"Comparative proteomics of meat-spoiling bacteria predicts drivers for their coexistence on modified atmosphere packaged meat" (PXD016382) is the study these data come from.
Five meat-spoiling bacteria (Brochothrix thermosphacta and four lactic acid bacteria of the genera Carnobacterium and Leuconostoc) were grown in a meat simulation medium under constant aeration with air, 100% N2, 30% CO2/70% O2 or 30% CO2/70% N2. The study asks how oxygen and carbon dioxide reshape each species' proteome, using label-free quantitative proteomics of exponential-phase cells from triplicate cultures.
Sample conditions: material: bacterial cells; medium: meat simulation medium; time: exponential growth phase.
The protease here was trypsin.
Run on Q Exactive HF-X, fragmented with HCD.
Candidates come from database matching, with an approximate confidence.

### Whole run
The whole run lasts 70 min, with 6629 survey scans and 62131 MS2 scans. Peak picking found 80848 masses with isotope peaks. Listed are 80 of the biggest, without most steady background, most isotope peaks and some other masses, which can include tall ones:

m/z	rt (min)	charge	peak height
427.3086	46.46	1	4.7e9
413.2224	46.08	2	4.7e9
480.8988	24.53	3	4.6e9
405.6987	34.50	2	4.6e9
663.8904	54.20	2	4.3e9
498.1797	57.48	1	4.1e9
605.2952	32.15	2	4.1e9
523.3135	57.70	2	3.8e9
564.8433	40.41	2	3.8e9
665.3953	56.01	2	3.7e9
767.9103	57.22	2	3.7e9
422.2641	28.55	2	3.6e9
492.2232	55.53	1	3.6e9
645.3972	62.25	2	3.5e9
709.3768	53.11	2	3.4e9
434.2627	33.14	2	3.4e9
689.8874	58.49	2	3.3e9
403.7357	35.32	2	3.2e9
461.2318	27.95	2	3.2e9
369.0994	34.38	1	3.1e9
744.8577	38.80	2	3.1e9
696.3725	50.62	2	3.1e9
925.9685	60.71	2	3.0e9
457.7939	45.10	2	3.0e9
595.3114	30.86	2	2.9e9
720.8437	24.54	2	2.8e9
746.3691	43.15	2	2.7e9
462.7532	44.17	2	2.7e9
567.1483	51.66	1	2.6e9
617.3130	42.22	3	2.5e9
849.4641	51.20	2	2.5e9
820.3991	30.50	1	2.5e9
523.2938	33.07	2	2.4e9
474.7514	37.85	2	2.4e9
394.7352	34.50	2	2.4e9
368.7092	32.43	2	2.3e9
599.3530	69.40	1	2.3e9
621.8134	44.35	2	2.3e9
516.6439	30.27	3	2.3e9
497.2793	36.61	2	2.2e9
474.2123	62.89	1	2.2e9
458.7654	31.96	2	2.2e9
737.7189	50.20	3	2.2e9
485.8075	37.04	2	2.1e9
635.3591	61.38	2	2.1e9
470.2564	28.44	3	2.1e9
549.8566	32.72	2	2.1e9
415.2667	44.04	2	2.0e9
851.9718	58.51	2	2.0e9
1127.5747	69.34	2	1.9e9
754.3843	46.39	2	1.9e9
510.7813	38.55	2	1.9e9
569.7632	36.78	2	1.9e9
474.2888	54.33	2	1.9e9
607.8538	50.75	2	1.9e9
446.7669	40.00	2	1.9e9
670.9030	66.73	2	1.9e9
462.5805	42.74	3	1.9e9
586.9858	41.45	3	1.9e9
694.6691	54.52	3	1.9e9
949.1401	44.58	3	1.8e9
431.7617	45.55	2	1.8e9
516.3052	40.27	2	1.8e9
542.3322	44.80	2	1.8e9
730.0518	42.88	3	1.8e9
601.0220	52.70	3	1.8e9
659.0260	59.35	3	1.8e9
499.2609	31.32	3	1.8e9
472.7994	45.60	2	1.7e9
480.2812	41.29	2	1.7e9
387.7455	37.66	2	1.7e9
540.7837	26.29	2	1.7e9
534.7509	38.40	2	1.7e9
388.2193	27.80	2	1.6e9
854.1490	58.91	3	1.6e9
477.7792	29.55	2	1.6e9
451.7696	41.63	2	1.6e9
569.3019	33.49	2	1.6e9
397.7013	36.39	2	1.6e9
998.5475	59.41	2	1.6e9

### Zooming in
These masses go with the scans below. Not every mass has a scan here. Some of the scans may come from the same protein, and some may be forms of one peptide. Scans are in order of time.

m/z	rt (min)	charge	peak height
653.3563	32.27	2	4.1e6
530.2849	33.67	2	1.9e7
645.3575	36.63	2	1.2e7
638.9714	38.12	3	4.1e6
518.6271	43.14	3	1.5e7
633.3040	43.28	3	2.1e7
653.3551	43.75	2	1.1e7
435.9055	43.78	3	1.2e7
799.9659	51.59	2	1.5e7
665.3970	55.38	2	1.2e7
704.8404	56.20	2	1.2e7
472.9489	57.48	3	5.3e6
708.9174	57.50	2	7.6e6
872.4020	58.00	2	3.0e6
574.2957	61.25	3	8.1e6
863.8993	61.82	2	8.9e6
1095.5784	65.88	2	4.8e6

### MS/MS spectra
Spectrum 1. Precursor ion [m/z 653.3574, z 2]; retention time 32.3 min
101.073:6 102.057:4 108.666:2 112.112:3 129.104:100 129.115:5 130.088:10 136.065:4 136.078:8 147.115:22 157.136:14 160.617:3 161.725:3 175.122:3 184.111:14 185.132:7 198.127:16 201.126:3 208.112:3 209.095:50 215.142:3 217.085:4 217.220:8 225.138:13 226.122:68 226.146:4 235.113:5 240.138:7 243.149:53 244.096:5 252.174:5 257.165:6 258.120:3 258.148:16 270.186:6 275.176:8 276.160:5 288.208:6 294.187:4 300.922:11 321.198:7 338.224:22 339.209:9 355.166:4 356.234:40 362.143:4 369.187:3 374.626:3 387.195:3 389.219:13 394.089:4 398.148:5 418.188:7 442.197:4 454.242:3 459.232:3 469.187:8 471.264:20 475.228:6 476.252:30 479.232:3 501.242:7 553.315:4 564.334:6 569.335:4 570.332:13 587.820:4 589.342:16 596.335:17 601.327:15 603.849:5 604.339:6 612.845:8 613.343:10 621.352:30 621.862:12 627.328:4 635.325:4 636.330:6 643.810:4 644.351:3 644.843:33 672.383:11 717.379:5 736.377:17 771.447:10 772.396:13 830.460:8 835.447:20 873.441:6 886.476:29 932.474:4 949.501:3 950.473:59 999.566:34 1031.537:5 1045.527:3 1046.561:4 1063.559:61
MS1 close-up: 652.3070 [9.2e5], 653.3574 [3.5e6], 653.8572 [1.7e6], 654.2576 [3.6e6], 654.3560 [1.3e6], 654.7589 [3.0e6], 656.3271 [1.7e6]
Peak annotations: Q immonium = 101.07, y1-H2O+ = 129.10, y1-NH3+ = 130.09, y1+ = 147.12, int. IS = 201.13, b2-H2O+ = 225.14, b2-NH3+ = 226.12, b2+ = 243.15, y2-H2O+ = 257.17, y2-NH3+ = 258.15, y2+ = 275.18, b3-H2O+ = 338.22, b3-NH3+ = 339.21, b3+ = 356.23, int. DVM[+15.9949] = 362.14, y3+ = 389.22, b4-NH3+ = 454.24, b4+ = 471.26, int. LDVM[+15.9949] = 475.23, y4+ = 476.25, y10-CH4SO++ = 564.33, b5+ = 570.33, y10-NH3++ = 587.82, y5+ = 589.34, y10++ = 596.34, parent-CH4SO++ = 621.35, parent-H2O++ = 644.35, parent-NH3++ = 644.84, y6+ = 736.38, y7-CH4SO+ = 771.45, b7+ = 830.46, y7+ = 835.45, y8-CH4SO+ = 886.48, y8+ = 950.47, y9-CH4SO+ = 999.57, b9+ = 1031.54, y9+ = 1063.56
Suggested sequence: NKLDVM[+15.9949]ISNQK (very strong, 99%)

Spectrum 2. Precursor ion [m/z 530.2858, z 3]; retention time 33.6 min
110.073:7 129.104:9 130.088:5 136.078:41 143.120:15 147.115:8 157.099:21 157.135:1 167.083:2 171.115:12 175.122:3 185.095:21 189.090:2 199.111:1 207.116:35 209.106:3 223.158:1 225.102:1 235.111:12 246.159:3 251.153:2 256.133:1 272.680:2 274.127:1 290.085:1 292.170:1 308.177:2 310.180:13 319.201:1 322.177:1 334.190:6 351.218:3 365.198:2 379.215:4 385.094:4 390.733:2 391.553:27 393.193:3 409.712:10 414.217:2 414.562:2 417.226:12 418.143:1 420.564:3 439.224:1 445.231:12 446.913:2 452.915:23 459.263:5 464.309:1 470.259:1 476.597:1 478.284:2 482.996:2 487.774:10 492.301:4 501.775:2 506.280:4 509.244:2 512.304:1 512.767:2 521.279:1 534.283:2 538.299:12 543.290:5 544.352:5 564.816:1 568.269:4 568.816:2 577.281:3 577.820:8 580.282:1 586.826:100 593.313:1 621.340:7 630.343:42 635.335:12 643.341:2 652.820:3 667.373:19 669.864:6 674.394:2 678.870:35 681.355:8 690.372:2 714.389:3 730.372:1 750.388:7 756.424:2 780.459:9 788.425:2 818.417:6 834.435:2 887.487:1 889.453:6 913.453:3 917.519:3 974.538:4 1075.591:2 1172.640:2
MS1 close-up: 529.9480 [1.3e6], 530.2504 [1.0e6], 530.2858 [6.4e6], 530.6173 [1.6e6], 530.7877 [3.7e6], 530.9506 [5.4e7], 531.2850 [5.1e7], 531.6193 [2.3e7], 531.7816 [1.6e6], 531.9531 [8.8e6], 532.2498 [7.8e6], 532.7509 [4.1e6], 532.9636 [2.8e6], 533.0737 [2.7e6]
Peak annotations: y1-H2O+ = 129.10, y1-NH3+ = 130.09, a2+ = 143.12, y1+ = 147.12, b2+ = 171.12, y5++ = 272.68, y3+ = 319.20, y5+ = 544.35, y11++ = 652.82, y7+ = 788.43
Suggested sequence: VAIC[+57.0215]EQVEDPKTAK via the M+1 peak (moderate, 70%) or something unlisted (very weak, 30%)

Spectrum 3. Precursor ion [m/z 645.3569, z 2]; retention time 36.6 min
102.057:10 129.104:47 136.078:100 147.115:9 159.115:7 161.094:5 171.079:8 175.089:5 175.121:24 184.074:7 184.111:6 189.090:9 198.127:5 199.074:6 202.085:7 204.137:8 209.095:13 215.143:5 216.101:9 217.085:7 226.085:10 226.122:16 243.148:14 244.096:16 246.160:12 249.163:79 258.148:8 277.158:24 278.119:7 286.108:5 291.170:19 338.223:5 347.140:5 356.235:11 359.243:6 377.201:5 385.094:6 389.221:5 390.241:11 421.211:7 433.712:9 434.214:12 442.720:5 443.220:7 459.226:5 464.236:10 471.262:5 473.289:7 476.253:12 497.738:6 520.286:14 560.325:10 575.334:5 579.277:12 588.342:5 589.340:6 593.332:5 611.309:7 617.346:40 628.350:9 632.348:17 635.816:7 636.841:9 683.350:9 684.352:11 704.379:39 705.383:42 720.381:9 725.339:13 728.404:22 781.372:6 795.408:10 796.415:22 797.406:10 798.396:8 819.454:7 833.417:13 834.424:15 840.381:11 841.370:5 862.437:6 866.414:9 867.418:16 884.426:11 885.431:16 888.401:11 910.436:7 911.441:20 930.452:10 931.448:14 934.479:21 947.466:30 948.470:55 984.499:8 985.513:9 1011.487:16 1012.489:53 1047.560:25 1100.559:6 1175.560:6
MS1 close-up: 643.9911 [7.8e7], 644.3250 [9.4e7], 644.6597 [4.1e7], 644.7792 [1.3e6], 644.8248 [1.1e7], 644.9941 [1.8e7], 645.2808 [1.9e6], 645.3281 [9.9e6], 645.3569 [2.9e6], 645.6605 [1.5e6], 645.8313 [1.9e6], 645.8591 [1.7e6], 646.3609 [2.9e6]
Relative to scan 1, the neutral mass is about 16.00 Da lighter. Recurring here: scan 1's b2+, b3+, b4+, y1+, y3+, y4+ and y5+. Shifted by that mass: scan 1's y6+ to 720.38, y7+ to 819.45, y8+ to 934.48, y9+ to 1047.56.
Peak annotations: y1-H2O+ = 129.10, y1+ = 147.12, b2-NH3+ = 226.12, b2+ = 243.15, y2-NH3+ = 258.15, b5-NH3++ = 277.16, b3-H2O+ = 338.22, b3+ = 356.24, y3+ = 389.22, y4-NH3+ = 459.23, b4+ = 471.26, y4+ = 476.25, y5+ = 589.34, parent-NH3++ = 636.84, b6-NH3+ = 684.35, y6+ = 720.38, y7+ = 819.45, y8+ = 934.48, y9+ = 1047.56
Suggested sequence: NKLDVMISNQK (strong, 90%)

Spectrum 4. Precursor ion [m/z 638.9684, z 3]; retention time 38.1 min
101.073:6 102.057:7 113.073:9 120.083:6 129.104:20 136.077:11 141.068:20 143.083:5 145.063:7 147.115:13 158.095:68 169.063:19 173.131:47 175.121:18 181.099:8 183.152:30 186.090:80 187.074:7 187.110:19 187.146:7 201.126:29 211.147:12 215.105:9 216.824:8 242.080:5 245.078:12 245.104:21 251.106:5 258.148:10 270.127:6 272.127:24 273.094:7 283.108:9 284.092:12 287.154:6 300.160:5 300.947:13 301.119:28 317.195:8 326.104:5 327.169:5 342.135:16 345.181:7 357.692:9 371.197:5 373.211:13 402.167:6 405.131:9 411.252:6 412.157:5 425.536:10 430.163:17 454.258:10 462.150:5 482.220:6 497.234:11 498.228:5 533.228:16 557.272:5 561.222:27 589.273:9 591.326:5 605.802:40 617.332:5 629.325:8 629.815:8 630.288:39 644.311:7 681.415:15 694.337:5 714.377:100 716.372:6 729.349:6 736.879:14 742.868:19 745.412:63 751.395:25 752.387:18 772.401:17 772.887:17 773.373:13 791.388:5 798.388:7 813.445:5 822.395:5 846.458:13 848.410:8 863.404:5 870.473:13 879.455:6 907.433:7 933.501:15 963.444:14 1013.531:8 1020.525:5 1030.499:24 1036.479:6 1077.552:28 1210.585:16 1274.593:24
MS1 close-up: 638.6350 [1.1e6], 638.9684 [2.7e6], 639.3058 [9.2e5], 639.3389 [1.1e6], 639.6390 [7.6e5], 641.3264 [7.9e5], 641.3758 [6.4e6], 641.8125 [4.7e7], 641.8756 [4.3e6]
Peak annotations: E immonium = 102.06, Y immonium = 136.08, a2+ = 158.10, b2-NH3+ = 169.06, y1+ = 175.12, b2+ = 186.09, b3-H2O+ = 283.11, b3-NH3+ = 284.09, b3+ = 301.12, y3+ = 317.20, int. DEP = 342.14, y6++ = 357.69, a4+ = 402.17, int. PM[+15.9949]C[+57.0215] = 405.13, b4-H2O+ = 412.16, b4+ = 430.16, y4+ = 454.26, int. PM[+15.9949]C[+57.0215]G = 462.15, y10-CH4SO++ = 557.27, int. PM[+15.9949]C[+57.0215]GV = 561.22, y10++ = 589.27, y12++ = 694.34, y6+ = 714.38, y13++ = 742.87, y14-H2O++ = 798.39, y7+ = 813.45, y8+ = 870.47, y9+ = 1030.50, y11+ = 1274.59
Suggested sequence: NADEPIPM[+15.9949]C[+57.0215]GVPYHAAR via the M+1 peak (very strong, 99%)

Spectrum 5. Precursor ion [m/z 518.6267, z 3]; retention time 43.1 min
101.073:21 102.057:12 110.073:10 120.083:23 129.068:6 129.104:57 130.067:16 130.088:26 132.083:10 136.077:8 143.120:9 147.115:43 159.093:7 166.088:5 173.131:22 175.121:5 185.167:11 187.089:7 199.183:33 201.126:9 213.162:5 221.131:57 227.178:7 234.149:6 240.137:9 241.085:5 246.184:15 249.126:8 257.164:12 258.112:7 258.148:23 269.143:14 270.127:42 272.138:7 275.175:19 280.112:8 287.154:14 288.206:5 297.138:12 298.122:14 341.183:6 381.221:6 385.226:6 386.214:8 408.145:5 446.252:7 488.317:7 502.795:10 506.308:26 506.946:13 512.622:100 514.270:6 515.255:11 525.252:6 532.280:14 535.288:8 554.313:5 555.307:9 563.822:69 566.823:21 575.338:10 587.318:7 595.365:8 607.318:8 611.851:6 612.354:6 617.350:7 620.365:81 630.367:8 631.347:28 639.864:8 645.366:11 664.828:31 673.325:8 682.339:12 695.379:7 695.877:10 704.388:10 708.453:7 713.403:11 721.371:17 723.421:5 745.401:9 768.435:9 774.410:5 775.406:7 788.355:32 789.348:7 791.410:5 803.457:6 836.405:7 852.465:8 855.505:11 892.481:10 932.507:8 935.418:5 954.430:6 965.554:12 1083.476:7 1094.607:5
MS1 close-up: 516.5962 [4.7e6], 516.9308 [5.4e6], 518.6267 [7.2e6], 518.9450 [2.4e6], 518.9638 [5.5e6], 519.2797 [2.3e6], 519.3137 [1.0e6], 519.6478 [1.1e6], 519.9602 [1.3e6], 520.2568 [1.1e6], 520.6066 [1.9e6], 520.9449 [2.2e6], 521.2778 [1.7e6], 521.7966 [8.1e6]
Peak annotations: a1+ = 101.07, E immonium = 102.06, y1-H2O+ = 129.10, y1-NH3+ = 130.09, y1+ = 147.12, W immonium = 159.09, int. LI-CO = 199.18, int. LI = 227.18, y2-H2O+ = 257.16, int. QE = 258.11, y2-NH3+ = 258.15, int. DR = 272.14, y2+ = 275.18, a2+ = 287.15, b2-H2O+ = 297.14, b2-NH3+ = 298.12, b5-H2O++ = 341.18, int. IDR = 385.23, b7-H2O++ = 446.25, b8-H2O++ = 502.80, y8++ = 506.31, parent-H2O+++ = 512.62, y4-H2O+ = 514.27, y4-NH3+ = 515.26, b4-H2O+ = 525.25, y4+ = 532.28, y9-NH3++ = 555.31, y9++ = 563.82, b9-H2O++ = 566.82, y10-NH3++ = 611.85, y10-NH3++ 13C = 612.35, y10++ = 620.37, b10-H2O++ = 631.35, y5+ = 645.37, b5-NH3+ = 682.34, b11-H2O++ = 695.38, b11-H2O++ 13C = 695.88, b11++ = 704.39, y11++ = 713.40, y7+ = 855.51, b7-NH3+ = 892.48
Suggested sequence: QWIDRPLIQEQK (very strong, 99%)

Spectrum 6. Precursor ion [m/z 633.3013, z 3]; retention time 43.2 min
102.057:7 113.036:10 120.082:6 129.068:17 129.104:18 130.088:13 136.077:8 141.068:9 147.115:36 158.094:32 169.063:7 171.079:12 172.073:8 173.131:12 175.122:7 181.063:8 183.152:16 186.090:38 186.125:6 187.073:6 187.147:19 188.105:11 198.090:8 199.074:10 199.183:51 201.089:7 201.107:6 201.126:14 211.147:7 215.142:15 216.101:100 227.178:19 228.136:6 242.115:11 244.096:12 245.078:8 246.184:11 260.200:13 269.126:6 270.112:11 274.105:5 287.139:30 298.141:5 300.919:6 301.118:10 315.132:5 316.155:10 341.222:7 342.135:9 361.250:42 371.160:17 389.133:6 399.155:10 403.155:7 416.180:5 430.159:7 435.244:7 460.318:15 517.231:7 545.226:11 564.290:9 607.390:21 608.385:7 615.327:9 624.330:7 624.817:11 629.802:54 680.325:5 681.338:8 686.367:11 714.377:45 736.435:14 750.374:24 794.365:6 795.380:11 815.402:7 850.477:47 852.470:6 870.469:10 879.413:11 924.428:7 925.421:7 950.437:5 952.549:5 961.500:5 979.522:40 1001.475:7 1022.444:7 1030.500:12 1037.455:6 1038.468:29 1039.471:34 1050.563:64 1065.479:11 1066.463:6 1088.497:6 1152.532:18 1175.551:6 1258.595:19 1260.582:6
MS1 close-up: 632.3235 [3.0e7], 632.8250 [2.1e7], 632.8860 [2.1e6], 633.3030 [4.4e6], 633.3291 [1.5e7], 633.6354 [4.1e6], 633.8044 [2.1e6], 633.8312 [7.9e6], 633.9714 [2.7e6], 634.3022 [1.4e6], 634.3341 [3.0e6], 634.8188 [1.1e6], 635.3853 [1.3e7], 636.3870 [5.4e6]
Peak annotations: E immonium = 102.06, Y immonium = 136.08, a2+ = 158.09, b2-NH3+ = 169.06, y1+ = 175.12, b2+ = 186.09, b3+ = 301.12, b4+ = 430.16, y11++ = 629.80, y6+ = 714.38, y8+ = 870.47, y9+ = 1030.50, y11+ = 1258.60
Suggested sequence: NADEPIPMC[+57.0215]GVPYHAAR (strong, 95%)

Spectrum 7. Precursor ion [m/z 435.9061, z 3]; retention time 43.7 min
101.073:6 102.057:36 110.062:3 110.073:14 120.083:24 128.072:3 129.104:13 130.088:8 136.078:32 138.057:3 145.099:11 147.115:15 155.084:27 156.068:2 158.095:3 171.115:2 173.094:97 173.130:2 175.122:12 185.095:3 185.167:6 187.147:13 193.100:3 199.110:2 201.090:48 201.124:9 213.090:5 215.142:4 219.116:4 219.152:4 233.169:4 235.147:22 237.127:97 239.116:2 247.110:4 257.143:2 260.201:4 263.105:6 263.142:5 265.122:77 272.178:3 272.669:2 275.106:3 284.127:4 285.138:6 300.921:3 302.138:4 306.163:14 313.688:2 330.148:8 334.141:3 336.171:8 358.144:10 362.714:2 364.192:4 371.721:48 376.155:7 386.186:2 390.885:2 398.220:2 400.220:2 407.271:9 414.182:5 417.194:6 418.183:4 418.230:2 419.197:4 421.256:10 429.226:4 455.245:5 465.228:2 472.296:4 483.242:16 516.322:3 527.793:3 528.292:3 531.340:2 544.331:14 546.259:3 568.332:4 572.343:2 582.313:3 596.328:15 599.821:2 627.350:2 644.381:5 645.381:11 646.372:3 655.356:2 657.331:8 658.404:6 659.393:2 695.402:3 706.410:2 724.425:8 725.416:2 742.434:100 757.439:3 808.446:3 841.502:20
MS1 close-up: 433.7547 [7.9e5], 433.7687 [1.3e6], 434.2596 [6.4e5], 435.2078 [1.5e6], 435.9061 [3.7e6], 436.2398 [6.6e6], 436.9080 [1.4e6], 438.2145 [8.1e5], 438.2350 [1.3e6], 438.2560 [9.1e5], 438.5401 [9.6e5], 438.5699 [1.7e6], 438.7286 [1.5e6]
Peak annotations: E immonium = 102.06, H immonium = 110.07, F immonium = 120.08, y1-H2O+ = 129.10, y1-NH3+ = 130.09, Y immonium = 136.08, y1+ = 147.12, int. PT-CO = 171.12, a2+ = 173.09, int. PT = 199.11, b2+ = 201.09, int. YV-CO = 235.15, int. TY-CO = 237.13, int. TH = 239.12, int. TY-H2O = 247.11, int. HF-CO = 257.14, y2+ = 260.20, int. YV = 263.14, int. TY = 265.12, y4++ = 272.67, b3-H2O+ = 284.13, int. HF = 285.14, b3+ = 302.14, int. PTH = 336.17, y6-H2O++ = 362.71, int. TYV = 364.19, y6++ = 371.72, int. THF = 386.19, y3+ = 407.27, y7++ = 421.26, int. PTHF = 483.24, y4+ = 544.33, b5-H2O+ = 546.26, int. PTHFL = 596.33, y5+ = 645.38, y6-H2O+ = 724.43, y6+ = 742.43, y7+ = 841.50
Suggested sequence: AETYVPTHFLK (very strong, 99%)

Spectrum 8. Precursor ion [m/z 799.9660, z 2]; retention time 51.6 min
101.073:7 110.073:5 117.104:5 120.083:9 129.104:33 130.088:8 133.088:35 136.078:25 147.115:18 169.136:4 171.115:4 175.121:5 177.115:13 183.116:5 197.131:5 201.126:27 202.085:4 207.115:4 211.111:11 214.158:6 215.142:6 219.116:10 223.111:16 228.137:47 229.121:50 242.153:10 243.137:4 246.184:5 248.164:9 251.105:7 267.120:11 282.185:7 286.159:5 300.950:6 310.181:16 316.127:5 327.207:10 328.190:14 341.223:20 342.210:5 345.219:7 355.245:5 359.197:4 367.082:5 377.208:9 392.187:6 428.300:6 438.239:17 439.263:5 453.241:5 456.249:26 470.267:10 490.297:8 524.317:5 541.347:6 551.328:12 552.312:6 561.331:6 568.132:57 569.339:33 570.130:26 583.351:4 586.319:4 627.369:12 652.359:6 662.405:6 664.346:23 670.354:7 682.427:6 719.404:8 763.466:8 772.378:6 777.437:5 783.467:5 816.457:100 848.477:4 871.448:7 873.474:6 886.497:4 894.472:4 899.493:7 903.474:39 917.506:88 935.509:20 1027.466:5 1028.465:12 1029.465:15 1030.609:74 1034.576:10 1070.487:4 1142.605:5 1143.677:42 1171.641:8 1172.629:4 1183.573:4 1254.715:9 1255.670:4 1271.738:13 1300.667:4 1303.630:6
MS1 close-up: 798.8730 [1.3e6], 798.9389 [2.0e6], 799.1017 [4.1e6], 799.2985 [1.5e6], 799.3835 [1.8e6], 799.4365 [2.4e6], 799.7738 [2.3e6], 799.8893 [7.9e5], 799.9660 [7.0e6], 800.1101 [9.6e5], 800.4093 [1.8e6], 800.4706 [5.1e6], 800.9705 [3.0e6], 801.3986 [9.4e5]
Peak annotations: Q immonium = 101.07, y1-H2O+ = 129.10, y1-NH3+ = 130.09, y1+ = 147.12, int. IT-H2O = 197.13, a2+ = 201.13, b2-H2O+ = 211.11, int. QL-CO = 214.16, int. IT = 215.14, int. VQ = 228.14, b2+ = 229.12, int. QL = 242.15, int. IE = 243.14, y2+ = 248.16, b3-H2O+ = 310.18, int. VVQ = 327.21, b3+ = 328.19, int. VQL = 341.22, y3-H2O+ = 359.20, y3+ = 377.21, b4-H2O+ = 438.24, b4+ = 456.25, y4+ = 490.30, b5-H2O+ = 551.33, b5-NH3+ = 552.31, y5+ = 561.33, b5+ = 569.34, y12-H2O++ = 627.37, b6+ = 682.43, y7+ = 719.40, b7+ = 783.47, y8+ = 816.46, y9-H2O+ = 899.49, y9+ = 917.51, y11+ = 1143.68, y12-NH3+ = 1254.72, y12+ = 1271.74
Suggested sequence: EVVQLITPGTAIETK (very strong, 99%)

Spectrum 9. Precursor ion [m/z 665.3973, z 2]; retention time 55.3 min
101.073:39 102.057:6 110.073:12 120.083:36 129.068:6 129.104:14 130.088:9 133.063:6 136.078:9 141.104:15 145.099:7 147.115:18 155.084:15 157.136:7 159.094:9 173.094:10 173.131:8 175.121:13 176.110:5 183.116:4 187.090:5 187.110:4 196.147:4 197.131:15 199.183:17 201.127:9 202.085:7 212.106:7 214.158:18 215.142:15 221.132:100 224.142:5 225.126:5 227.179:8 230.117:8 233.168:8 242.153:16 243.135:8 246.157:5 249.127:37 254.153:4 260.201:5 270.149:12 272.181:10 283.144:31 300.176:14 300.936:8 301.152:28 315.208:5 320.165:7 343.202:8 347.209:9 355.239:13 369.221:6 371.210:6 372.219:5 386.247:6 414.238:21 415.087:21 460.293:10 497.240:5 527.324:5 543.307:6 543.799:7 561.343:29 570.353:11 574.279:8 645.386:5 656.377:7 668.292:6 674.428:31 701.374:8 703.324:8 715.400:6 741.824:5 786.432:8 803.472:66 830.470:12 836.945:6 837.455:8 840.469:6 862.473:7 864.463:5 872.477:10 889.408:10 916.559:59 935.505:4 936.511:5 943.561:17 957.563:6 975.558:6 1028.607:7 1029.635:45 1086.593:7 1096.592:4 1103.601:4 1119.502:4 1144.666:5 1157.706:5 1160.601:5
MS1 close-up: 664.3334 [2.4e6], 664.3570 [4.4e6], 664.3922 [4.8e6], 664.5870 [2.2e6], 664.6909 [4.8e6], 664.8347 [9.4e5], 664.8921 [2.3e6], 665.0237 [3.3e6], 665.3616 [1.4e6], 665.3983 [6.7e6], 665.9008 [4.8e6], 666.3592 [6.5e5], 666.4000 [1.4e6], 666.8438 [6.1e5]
Peak annotations: Q immonium = 101.07, E immonium = 102.06, a2+ = 145.10, b2-H2O+ = 155.08, b2+ = 173.09, y1+ = 175.12, y2+ = 246.16, b3-H2O+ = 283.14, b3+ = 301.15, int. TQL = 343.20, y3+ = 347.21, int. QLL = 355.24, a4+ = 386.25, b4+ = 414.24, y4+ = 460.29, b5+ = 527.32, y5+ = 561.34, y10-H2O++ = 570.35, b6+ = 656.38, y6+ = 674.43, y7+ = 803.47, y8+ = 916.56, y9+ = 1029.64, y10+ = 1157.71
Suggested sequence: ATQLLEITLTAR (very strong, 99%)

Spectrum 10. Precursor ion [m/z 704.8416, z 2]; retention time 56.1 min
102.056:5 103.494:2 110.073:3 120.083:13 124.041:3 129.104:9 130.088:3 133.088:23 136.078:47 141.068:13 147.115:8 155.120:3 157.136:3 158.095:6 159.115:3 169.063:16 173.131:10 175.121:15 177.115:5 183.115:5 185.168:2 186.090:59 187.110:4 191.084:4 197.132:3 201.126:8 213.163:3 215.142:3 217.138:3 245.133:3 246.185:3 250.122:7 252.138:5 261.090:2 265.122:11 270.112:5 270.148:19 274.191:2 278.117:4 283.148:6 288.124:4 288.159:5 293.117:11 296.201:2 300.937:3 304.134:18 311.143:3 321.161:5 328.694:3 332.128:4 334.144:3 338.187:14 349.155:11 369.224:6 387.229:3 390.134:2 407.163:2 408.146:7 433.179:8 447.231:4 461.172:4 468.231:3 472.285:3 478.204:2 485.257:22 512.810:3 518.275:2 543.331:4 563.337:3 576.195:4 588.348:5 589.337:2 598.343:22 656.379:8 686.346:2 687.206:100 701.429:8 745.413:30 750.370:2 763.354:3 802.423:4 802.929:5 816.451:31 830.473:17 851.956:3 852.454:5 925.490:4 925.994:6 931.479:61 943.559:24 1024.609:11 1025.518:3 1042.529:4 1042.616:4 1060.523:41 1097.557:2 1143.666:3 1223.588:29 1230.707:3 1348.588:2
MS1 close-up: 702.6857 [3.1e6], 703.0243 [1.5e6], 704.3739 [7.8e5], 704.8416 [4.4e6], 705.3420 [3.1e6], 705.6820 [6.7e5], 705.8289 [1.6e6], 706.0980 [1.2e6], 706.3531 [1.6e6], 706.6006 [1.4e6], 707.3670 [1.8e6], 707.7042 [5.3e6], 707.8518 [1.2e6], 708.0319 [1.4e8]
Peak annotations: E immonium = 102.06, F immonium = 120.08, Y immonium = 136.08, a2+ = 158.10, b2-NH3+ = 169.06, y1+ = 175.12, b2+ = 186.09, int. NY-CO = 250.12, int. YE-CO = 265.12, int. NY = 278.12, int. FY-CO = 283.15, int. YE = 293.12, int. FY = 311.14, a3+ = 321.16, b3-NH3+ = 332.13, int. DAF = 334.14, y2+ = 338.19, b3+ = 349.16, int. YED-H2O = 390.13, int. NYE = 407.16, int. YED = 408.15, int. DAFL = 447.23, b4-NH3+ = 461.17, y3-NH3+ = 468.23, b4+ = 478.20, y3+ = 485.26, y4+ = 598.34, y5+ = 745.41, y6+ = 816.45, y7+ = 931.48, y8+ = 1060.52, y9+ = 1223.59
Suggested sequence: ANYEDAFLFYR (very strong, 99%)

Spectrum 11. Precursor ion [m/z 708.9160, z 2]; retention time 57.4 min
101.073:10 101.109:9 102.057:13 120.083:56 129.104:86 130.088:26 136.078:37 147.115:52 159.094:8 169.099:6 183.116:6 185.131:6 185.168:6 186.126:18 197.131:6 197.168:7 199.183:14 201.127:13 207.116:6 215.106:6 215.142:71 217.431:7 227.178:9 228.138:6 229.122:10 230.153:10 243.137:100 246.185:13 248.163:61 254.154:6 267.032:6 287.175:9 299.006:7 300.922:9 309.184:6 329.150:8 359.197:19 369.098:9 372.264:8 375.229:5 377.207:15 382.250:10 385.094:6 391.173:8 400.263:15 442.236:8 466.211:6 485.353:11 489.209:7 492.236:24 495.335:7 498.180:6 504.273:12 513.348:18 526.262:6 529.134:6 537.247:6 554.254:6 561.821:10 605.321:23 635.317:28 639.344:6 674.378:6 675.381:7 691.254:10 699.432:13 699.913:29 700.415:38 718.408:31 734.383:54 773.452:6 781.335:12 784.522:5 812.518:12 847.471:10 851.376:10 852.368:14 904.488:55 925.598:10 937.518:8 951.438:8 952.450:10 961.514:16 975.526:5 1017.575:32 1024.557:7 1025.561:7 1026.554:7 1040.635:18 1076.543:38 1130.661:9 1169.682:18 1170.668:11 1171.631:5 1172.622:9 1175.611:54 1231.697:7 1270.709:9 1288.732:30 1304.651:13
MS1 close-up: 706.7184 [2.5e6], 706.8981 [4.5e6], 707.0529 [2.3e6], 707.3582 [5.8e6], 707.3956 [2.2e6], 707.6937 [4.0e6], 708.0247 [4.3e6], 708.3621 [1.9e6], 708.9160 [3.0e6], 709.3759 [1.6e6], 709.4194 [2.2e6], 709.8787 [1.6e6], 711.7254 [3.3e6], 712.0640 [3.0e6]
Peak annotations: a1+ = 101.11, E immonium = 102.06, y1-H2O+ = 129.10, y1-NH3+ = 130.09, y1+ = 147.12, W immonium = 159.09, b2-NH3+ = 169.10, b2+ = 186.13, y2-H2O+ = 230.15, y2+ = 248.16, b3+ = 287.18, y3-H2O+ = 359.20, a4+ = 372.26, y3+ = 377.21, b4-H2O+ = 382.25, b4+ = 400.26, a5+ = 485.35, y4+ = 492.24, b5-H2O+ = 495.34, b5+ = 513.35, y5+ = 605.32, b6+ = 699.43, parent-H2O++ = 699.91, parent-H2O++ 13C = 700.42, y6+ = 718.41, a7+ = 784.52, b7+ = 812.52, y7+ = 904.49, b8+ = 925.60, y8+ = 1017.58, b9+ = 1040.64, y9+ = 1130.66, b10+ = 1169.68, b11+ = 1270.71, y11+ = 1288.73
Suggested sequence: KGTLLWLLDETK (very strong, 99%)
Probably mixed in: IEVDNIVMEEVK/2 at m/z 709.38, with b2+ = 243.14, y2+ = 246.19, y3+ = 375.23, y4+ = 504.27, y5+ = 635.32, y6+ = 734.38, y7+ = 847.47, y8+ = 961.51, y9+ = 1076.54, y10+ = 1175.61, y11+ = 1304.65

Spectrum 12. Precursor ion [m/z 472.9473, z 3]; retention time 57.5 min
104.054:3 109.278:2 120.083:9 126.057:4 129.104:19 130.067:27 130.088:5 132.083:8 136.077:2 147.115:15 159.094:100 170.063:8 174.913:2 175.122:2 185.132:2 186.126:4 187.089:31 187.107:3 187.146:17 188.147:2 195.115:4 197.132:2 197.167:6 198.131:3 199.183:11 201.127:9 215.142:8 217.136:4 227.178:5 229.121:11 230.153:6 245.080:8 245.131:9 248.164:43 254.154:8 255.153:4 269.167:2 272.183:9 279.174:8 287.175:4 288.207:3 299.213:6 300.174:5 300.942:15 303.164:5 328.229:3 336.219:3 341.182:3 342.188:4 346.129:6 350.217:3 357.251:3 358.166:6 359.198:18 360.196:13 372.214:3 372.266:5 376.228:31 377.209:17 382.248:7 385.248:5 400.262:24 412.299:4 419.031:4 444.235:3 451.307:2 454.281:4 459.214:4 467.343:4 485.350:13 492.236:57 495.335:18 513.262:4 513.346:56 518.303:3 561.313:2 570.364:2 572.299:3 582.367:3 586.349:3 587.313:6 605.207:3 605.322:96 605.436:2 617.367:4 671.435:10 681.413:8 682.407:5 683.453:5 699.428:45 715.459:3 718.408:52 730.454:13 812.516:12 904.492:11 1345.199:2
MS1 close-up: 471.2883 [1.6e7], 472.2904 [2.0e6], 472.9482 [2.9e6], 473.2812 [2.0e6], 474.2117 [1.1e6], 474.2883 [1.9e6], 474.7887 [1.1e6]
Same neutral mass as scan 11, in a different charge state and at about the same time. The peaks in common include that scan's b7+, y1+, y2+, y3+, y4+, y5+, y6+ and y7+.
Peak annotations: y1-H2O+ = 129.10, y1-NH3+ = 130.09, y1+ = 147.12, W immonium = 159.09, b2+ = 186.13, int. TL-CO = 187.15, int. TL-CO 13C = 188.15, int. TL-H2O = 197.13, int. LL-CO = 199.18, int. LD-CO = 201.13, int. TL = 215.14, int. LL = 227.18, int. LD = 229.12, y2-H2O+ = 230.15, int. DE = 245.08, y2+ = 248.16, b3-H2O+ = 269.17, b3+ = 287.18, int. LW = 300.17, y5++ = 303.16, int. TLL = 328.23, int. DET = 346.13, b6++ = 350.22, int. LDE = 358.17, y3-H2O+ = 359.20, a4+ = 372.27, y3+ = 377.21, b4-H2O+ = 382.25, int. GTLL = 385.25, b4+ = 400.26, y7-NH3++ = 444.24, int. LDET = 459.21, a5+ = 485.35, y4+ = 492.24, b5-H2O+ = 495.34, b5+ = 513.35, y5-H2O+ = 587.31, y5+ = 605.32, a6+ = 671.44, b6-H2O+ = 681.41, b6-NH3+ = 682.41, b6+ = 699.43, y6+ = 718.41, b7+ = 812.52, y7+ = 904.49
Suggested sequence: KGTLLWLLDETK (very strong, 99%)

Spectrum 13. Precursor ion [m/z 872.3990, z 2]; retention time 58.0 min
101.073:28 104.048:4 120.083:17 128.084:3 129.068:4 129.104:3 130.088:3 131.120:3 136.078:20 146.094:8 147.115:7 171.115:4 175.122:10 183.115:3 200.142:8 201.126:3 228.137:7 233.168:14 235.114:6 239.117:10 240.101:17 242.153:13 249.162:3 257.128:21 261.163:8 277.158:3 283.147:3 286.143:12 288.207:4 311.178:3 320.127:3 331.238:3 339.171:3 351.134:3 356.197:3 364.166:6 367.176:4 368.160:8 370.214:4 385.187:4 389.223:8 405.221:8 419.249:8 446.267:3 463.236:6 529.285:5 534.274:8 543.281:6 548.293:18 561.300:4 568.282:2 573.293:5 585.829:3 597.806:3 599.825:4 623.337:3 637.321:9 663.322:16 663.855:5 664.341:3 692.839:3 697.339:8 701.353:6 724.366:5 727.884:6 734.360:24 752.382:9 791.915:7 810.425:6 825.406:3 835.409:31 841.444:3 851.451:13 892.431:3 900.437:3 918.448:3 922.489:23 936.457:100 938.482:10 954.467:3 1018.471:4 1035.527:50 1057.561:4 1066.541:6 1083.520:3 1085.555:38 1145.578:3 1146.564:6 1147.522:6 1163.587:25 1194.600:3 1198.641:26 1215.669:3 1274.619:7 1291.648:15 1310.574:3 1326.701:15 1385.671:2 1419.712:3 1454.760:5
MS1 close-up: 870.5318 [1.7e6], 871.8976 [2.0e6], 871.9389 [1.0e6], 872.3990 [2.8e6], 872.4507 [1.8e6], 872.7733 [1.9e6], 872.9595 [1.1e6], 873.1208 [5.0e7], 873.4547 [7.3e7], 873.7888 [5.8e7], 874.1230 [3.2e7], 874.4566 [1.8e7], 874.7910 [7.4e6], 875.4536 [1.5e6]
Peak annotations: F immonium = 120.08, y1-H2O+ = 129.10, y1-NH3+ = 130.09, Y immonium = 136.08, y1+ = 147.12, b2+ = 171.12, b3+ = 286.14, y3+ = 331.24, y4+ = 446.27, y5-H2O+ = 543.28, y5+ = 561.30, y6+ = 724.37, y8-CH4SO+ = 954.47, y8+ = 1018.47, y9-CH4SO+ = 1083.52, y9+ = 1147.52, y10+ = 1310.57
Suggested sequence: LGDFYEM[+15.9949]FYDDAIK via the M+1 peak (strong, 90%)

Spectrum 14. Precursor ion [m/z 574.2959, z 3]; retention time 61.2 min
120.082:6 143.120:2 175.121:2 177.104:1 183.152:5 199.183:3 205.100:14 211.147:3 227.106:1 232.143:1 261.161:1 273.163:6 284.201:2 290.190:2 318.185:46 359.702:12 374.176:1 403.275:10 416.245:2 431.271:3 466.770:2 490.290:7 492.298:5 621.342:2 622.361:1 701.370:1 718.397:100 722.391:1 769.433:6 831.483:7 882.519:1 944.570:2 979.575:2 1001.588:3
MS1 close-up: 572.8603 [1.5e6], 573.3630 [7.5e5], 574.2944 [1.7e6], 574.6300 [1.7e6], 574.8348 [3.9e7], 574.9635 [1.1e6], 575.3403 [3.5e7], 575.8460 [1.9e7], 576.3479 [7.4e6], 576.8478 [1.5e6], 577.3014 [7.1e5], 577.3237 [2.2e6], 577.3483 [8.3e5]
Peak annotations: F immonium = 120.08, y1+ = 175.12
Suggested sequence: QAIVESLMNHFFER (weak, 60%) or something unlisted (weak, 40%)

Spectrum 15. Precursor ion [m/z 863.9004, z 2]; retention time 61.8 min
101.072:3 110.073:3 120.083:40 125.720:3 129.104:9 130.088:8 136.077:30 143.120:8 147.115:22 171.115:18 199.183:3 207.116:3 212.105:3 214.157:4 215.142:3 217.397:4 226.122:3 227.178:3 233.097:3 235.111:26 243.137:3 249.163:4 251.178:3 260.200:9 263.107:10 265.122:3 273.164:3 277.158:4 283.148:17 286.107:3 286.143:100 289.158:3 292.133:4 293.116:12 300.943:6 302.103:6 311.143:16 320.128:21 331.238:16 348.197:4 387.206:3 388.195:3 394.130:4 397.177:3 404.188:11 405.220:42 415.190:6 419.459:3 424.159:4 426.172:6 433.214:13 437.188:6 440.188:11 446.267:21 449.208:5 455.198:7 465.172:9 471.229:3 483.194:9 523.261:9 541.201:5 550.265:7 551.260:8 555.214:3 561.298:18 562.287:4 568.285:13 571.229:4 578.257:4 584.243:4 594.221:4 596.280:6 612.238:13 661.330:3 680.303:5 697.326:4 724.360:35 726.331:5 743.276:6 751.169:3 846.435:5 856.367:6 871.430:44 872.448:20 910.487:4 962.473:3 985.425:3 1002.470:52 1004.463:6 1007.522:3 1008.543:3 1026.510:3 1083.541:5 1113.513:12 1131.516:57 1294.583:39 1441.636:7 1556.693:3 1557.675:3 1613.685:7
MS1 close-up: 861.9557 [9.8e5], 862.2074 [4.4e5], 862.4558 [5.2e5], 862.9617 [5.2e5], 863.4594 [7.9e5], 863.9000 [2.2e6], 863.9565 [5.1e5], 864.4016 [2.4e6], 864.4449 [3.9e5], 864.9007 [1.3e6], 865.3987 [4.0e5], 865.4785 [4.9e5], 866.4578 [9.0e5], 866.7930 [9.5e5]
Peak annotations: F immonium = 120.08, y1-H2O+ = 129.10, y1-NH3+ = 130.09, Y immonium = 136.08, a2+ = 143.12, y1+ = 147.12, b2+ = 171.12, int. DF-CO = 235.11, y2+ = 260.20, int. DF = 263.11, int. YE-CO = 265.12, int. FY-CO = 283.15, b3+ = 286.14, int. YE = 293.12, int. DDA = 302.10, int. FY = 311.14, int. GDF = 320.13, y3+ = 331.24, int. YDD = 394.13, a4+ = 405.22, int. DDAI = 415.19, int. YEM = 424.16, int. DFY = 426.17, b4+ = 433.21, int. FYE = 440.19, y4+ = 446.27, int. GDFY = 483.19, int. FYDD = 541.20, int. DFYE = 555.21, y5+ = 561.30, a5+ = 568.29, int. FYEM = 571.23, b5+ = 596.28, y6+ = 724.36, b7+ = 856.37, y7+ = 871.43, b8-H2O+ = 985.43, y8+ = 1002.47, y9-H2O+ = 1113.51, y9+ = 1131.52, y10+ = 1294.58, y12+ = 1556.69
Suggested sequence: LGDFYEMFYDDAIK (very strong, 99%)

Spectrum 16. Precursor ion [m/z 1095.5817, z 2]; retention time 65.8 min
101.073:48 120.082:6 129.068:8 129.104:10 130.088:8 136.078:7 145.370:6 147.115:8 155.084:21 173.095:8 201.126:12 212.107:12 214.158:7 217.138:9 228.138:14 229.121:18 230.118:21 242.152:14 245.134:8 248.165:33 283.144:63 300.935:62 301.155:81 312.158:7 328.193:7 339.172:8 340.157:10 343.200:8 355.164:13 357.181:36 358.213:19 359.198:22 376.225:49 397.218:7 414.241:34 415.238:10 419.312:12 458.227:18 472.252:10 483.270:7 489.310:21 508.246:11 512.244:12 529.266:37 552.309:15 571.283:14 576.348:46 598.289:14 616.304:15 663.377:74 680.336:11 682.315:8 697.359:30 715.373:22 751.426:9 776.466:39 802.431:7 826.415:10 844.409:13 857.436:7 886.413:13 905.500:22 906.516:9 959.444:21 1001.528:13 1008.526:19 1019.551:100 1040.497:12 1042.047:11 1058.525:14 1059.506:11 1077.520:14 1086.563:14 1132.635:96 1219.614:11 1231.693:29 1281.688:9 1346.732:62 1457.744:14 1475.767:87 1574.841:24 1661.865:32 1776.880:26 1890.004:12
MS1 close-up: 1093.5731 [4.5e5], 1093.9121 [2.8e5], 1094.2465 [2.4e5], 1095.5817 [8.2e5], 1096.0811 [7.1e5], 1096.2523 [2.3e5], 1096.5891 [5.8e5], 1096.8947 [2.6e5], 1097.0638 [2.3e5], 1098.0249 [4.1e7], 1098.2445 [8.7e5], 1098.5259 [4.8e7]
Peak annotations: Q immonium = 101.07, y1-H2O+ = 129.10, y1-NH3+ = 130.09, y1+ = 147.12, b2-H2O+ = 155.08, b2+ = 173.10, int. LS = 201.13, int. TQ-H2O = 212.11, int. QL-CO = 214.16, int. IN = 228.14, int. LD = 229.12, int. TQ = 230.12, int. QL = 242.15, y2+ = 248.17, b3-H2O+ = 283.14, b3+ = 301.16, int. DVI = 328.19, int. TQL = 343.20, int. QLD = 357.18, y3-H2O+ = 358.21, y3-NH3+ = 359.20, y3+ = 376.23, b4-NH3+ = 397.22, b4+ = 414.24, int. TQLD = 458.23, y4+ = 489.31, b5-NH3+ = 512.24, b5+ = 529.27, y5+ = 576.35, b6-H2O+ = 598.29, b6+ = 616.30, y6+ = 663.38, b7-H2O+ = 697.36, b7+ = 715.37, y7+ = 776.47, b8-H2O+ = 826.42, b8+ = 844.41, y8+ = 905.50, b9+ = 959.44, y9-H2O+ = 1001.53, y9+ = 1019.55, b10-H2O+ = 1040.50, b10+ = 1058.53, parent-H2O++ = 1086.56, y10+ = 1132.64, y11+ = 1231.69, y12+ = 1346.73, y13-H2O+ = 1457.74, y13+ = 1475.77, y14+ = 1574.84, y15+ = 1661.87, y17+ = 1890.00
Suggested sequence: ATQLDSVEDVINELSSIQTK (very strong, 99%)

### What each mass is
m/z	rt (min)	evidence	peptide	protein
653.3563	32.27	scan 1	NKLDVM[+15.9949]ISNQK	mutS
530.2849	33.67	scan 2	VAIC[+57.0215]EQVEDPKTAK via the M+1 peak (uncertain)	mutS, if the peptide is right
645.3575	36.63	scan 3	NKLDVMISNQK	mutS
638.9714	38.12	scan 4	NADEPIPM[+15.9949]C[+57.0215]GVPYHAAR via the M+1 peak	mutS
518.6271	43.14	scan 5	QWIDRPLIQEQK	mutS
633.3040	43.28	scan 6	NADEPIPMC[+57.0215]GVPYHAAR	mutS
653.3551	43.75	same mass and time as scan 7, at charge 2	AETYVPTHFLK	mutS
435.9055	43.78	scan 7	AETYVPTHFLK	mutS
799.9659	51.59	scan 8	EVVQLITPGTAIETK	mutS
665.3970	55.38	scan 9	ATQLLEITLTAR	mutS
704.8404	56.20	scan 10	ANYEDAFLFYR	mutS
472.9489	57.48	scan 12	KGTLLWLLDETK	mutS
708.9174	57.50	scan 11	KGTLLWLLDETK	mutS
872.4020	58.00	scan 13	LGDFYEM[+15.9949]FYDDAIK via the M+1 peak	mutS
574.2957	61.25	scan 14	QAIVESLMNHFFER (uncertain)	mutS, if the peptide is right
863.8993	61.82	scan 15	LGDFYEMFYDDAIK	mutS
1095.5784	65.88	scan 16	ATQLDSVEDVINELSSIQTK	mutS

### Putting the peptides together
- Scans 1, 3, 4, 5, 6, 7, 8, 9, 10, 11, 12, 13, 15 and 16: 10 peptides of DNA mismatch repair protein MutS (mutS, A0AAW9K4J7). These scans cover residues 19-55, 58-74, 106-120, 155-174, 192-202, 247-257, 278-289 and 299-310 of its 873 residues. Scans 2 and 14 may belong here too.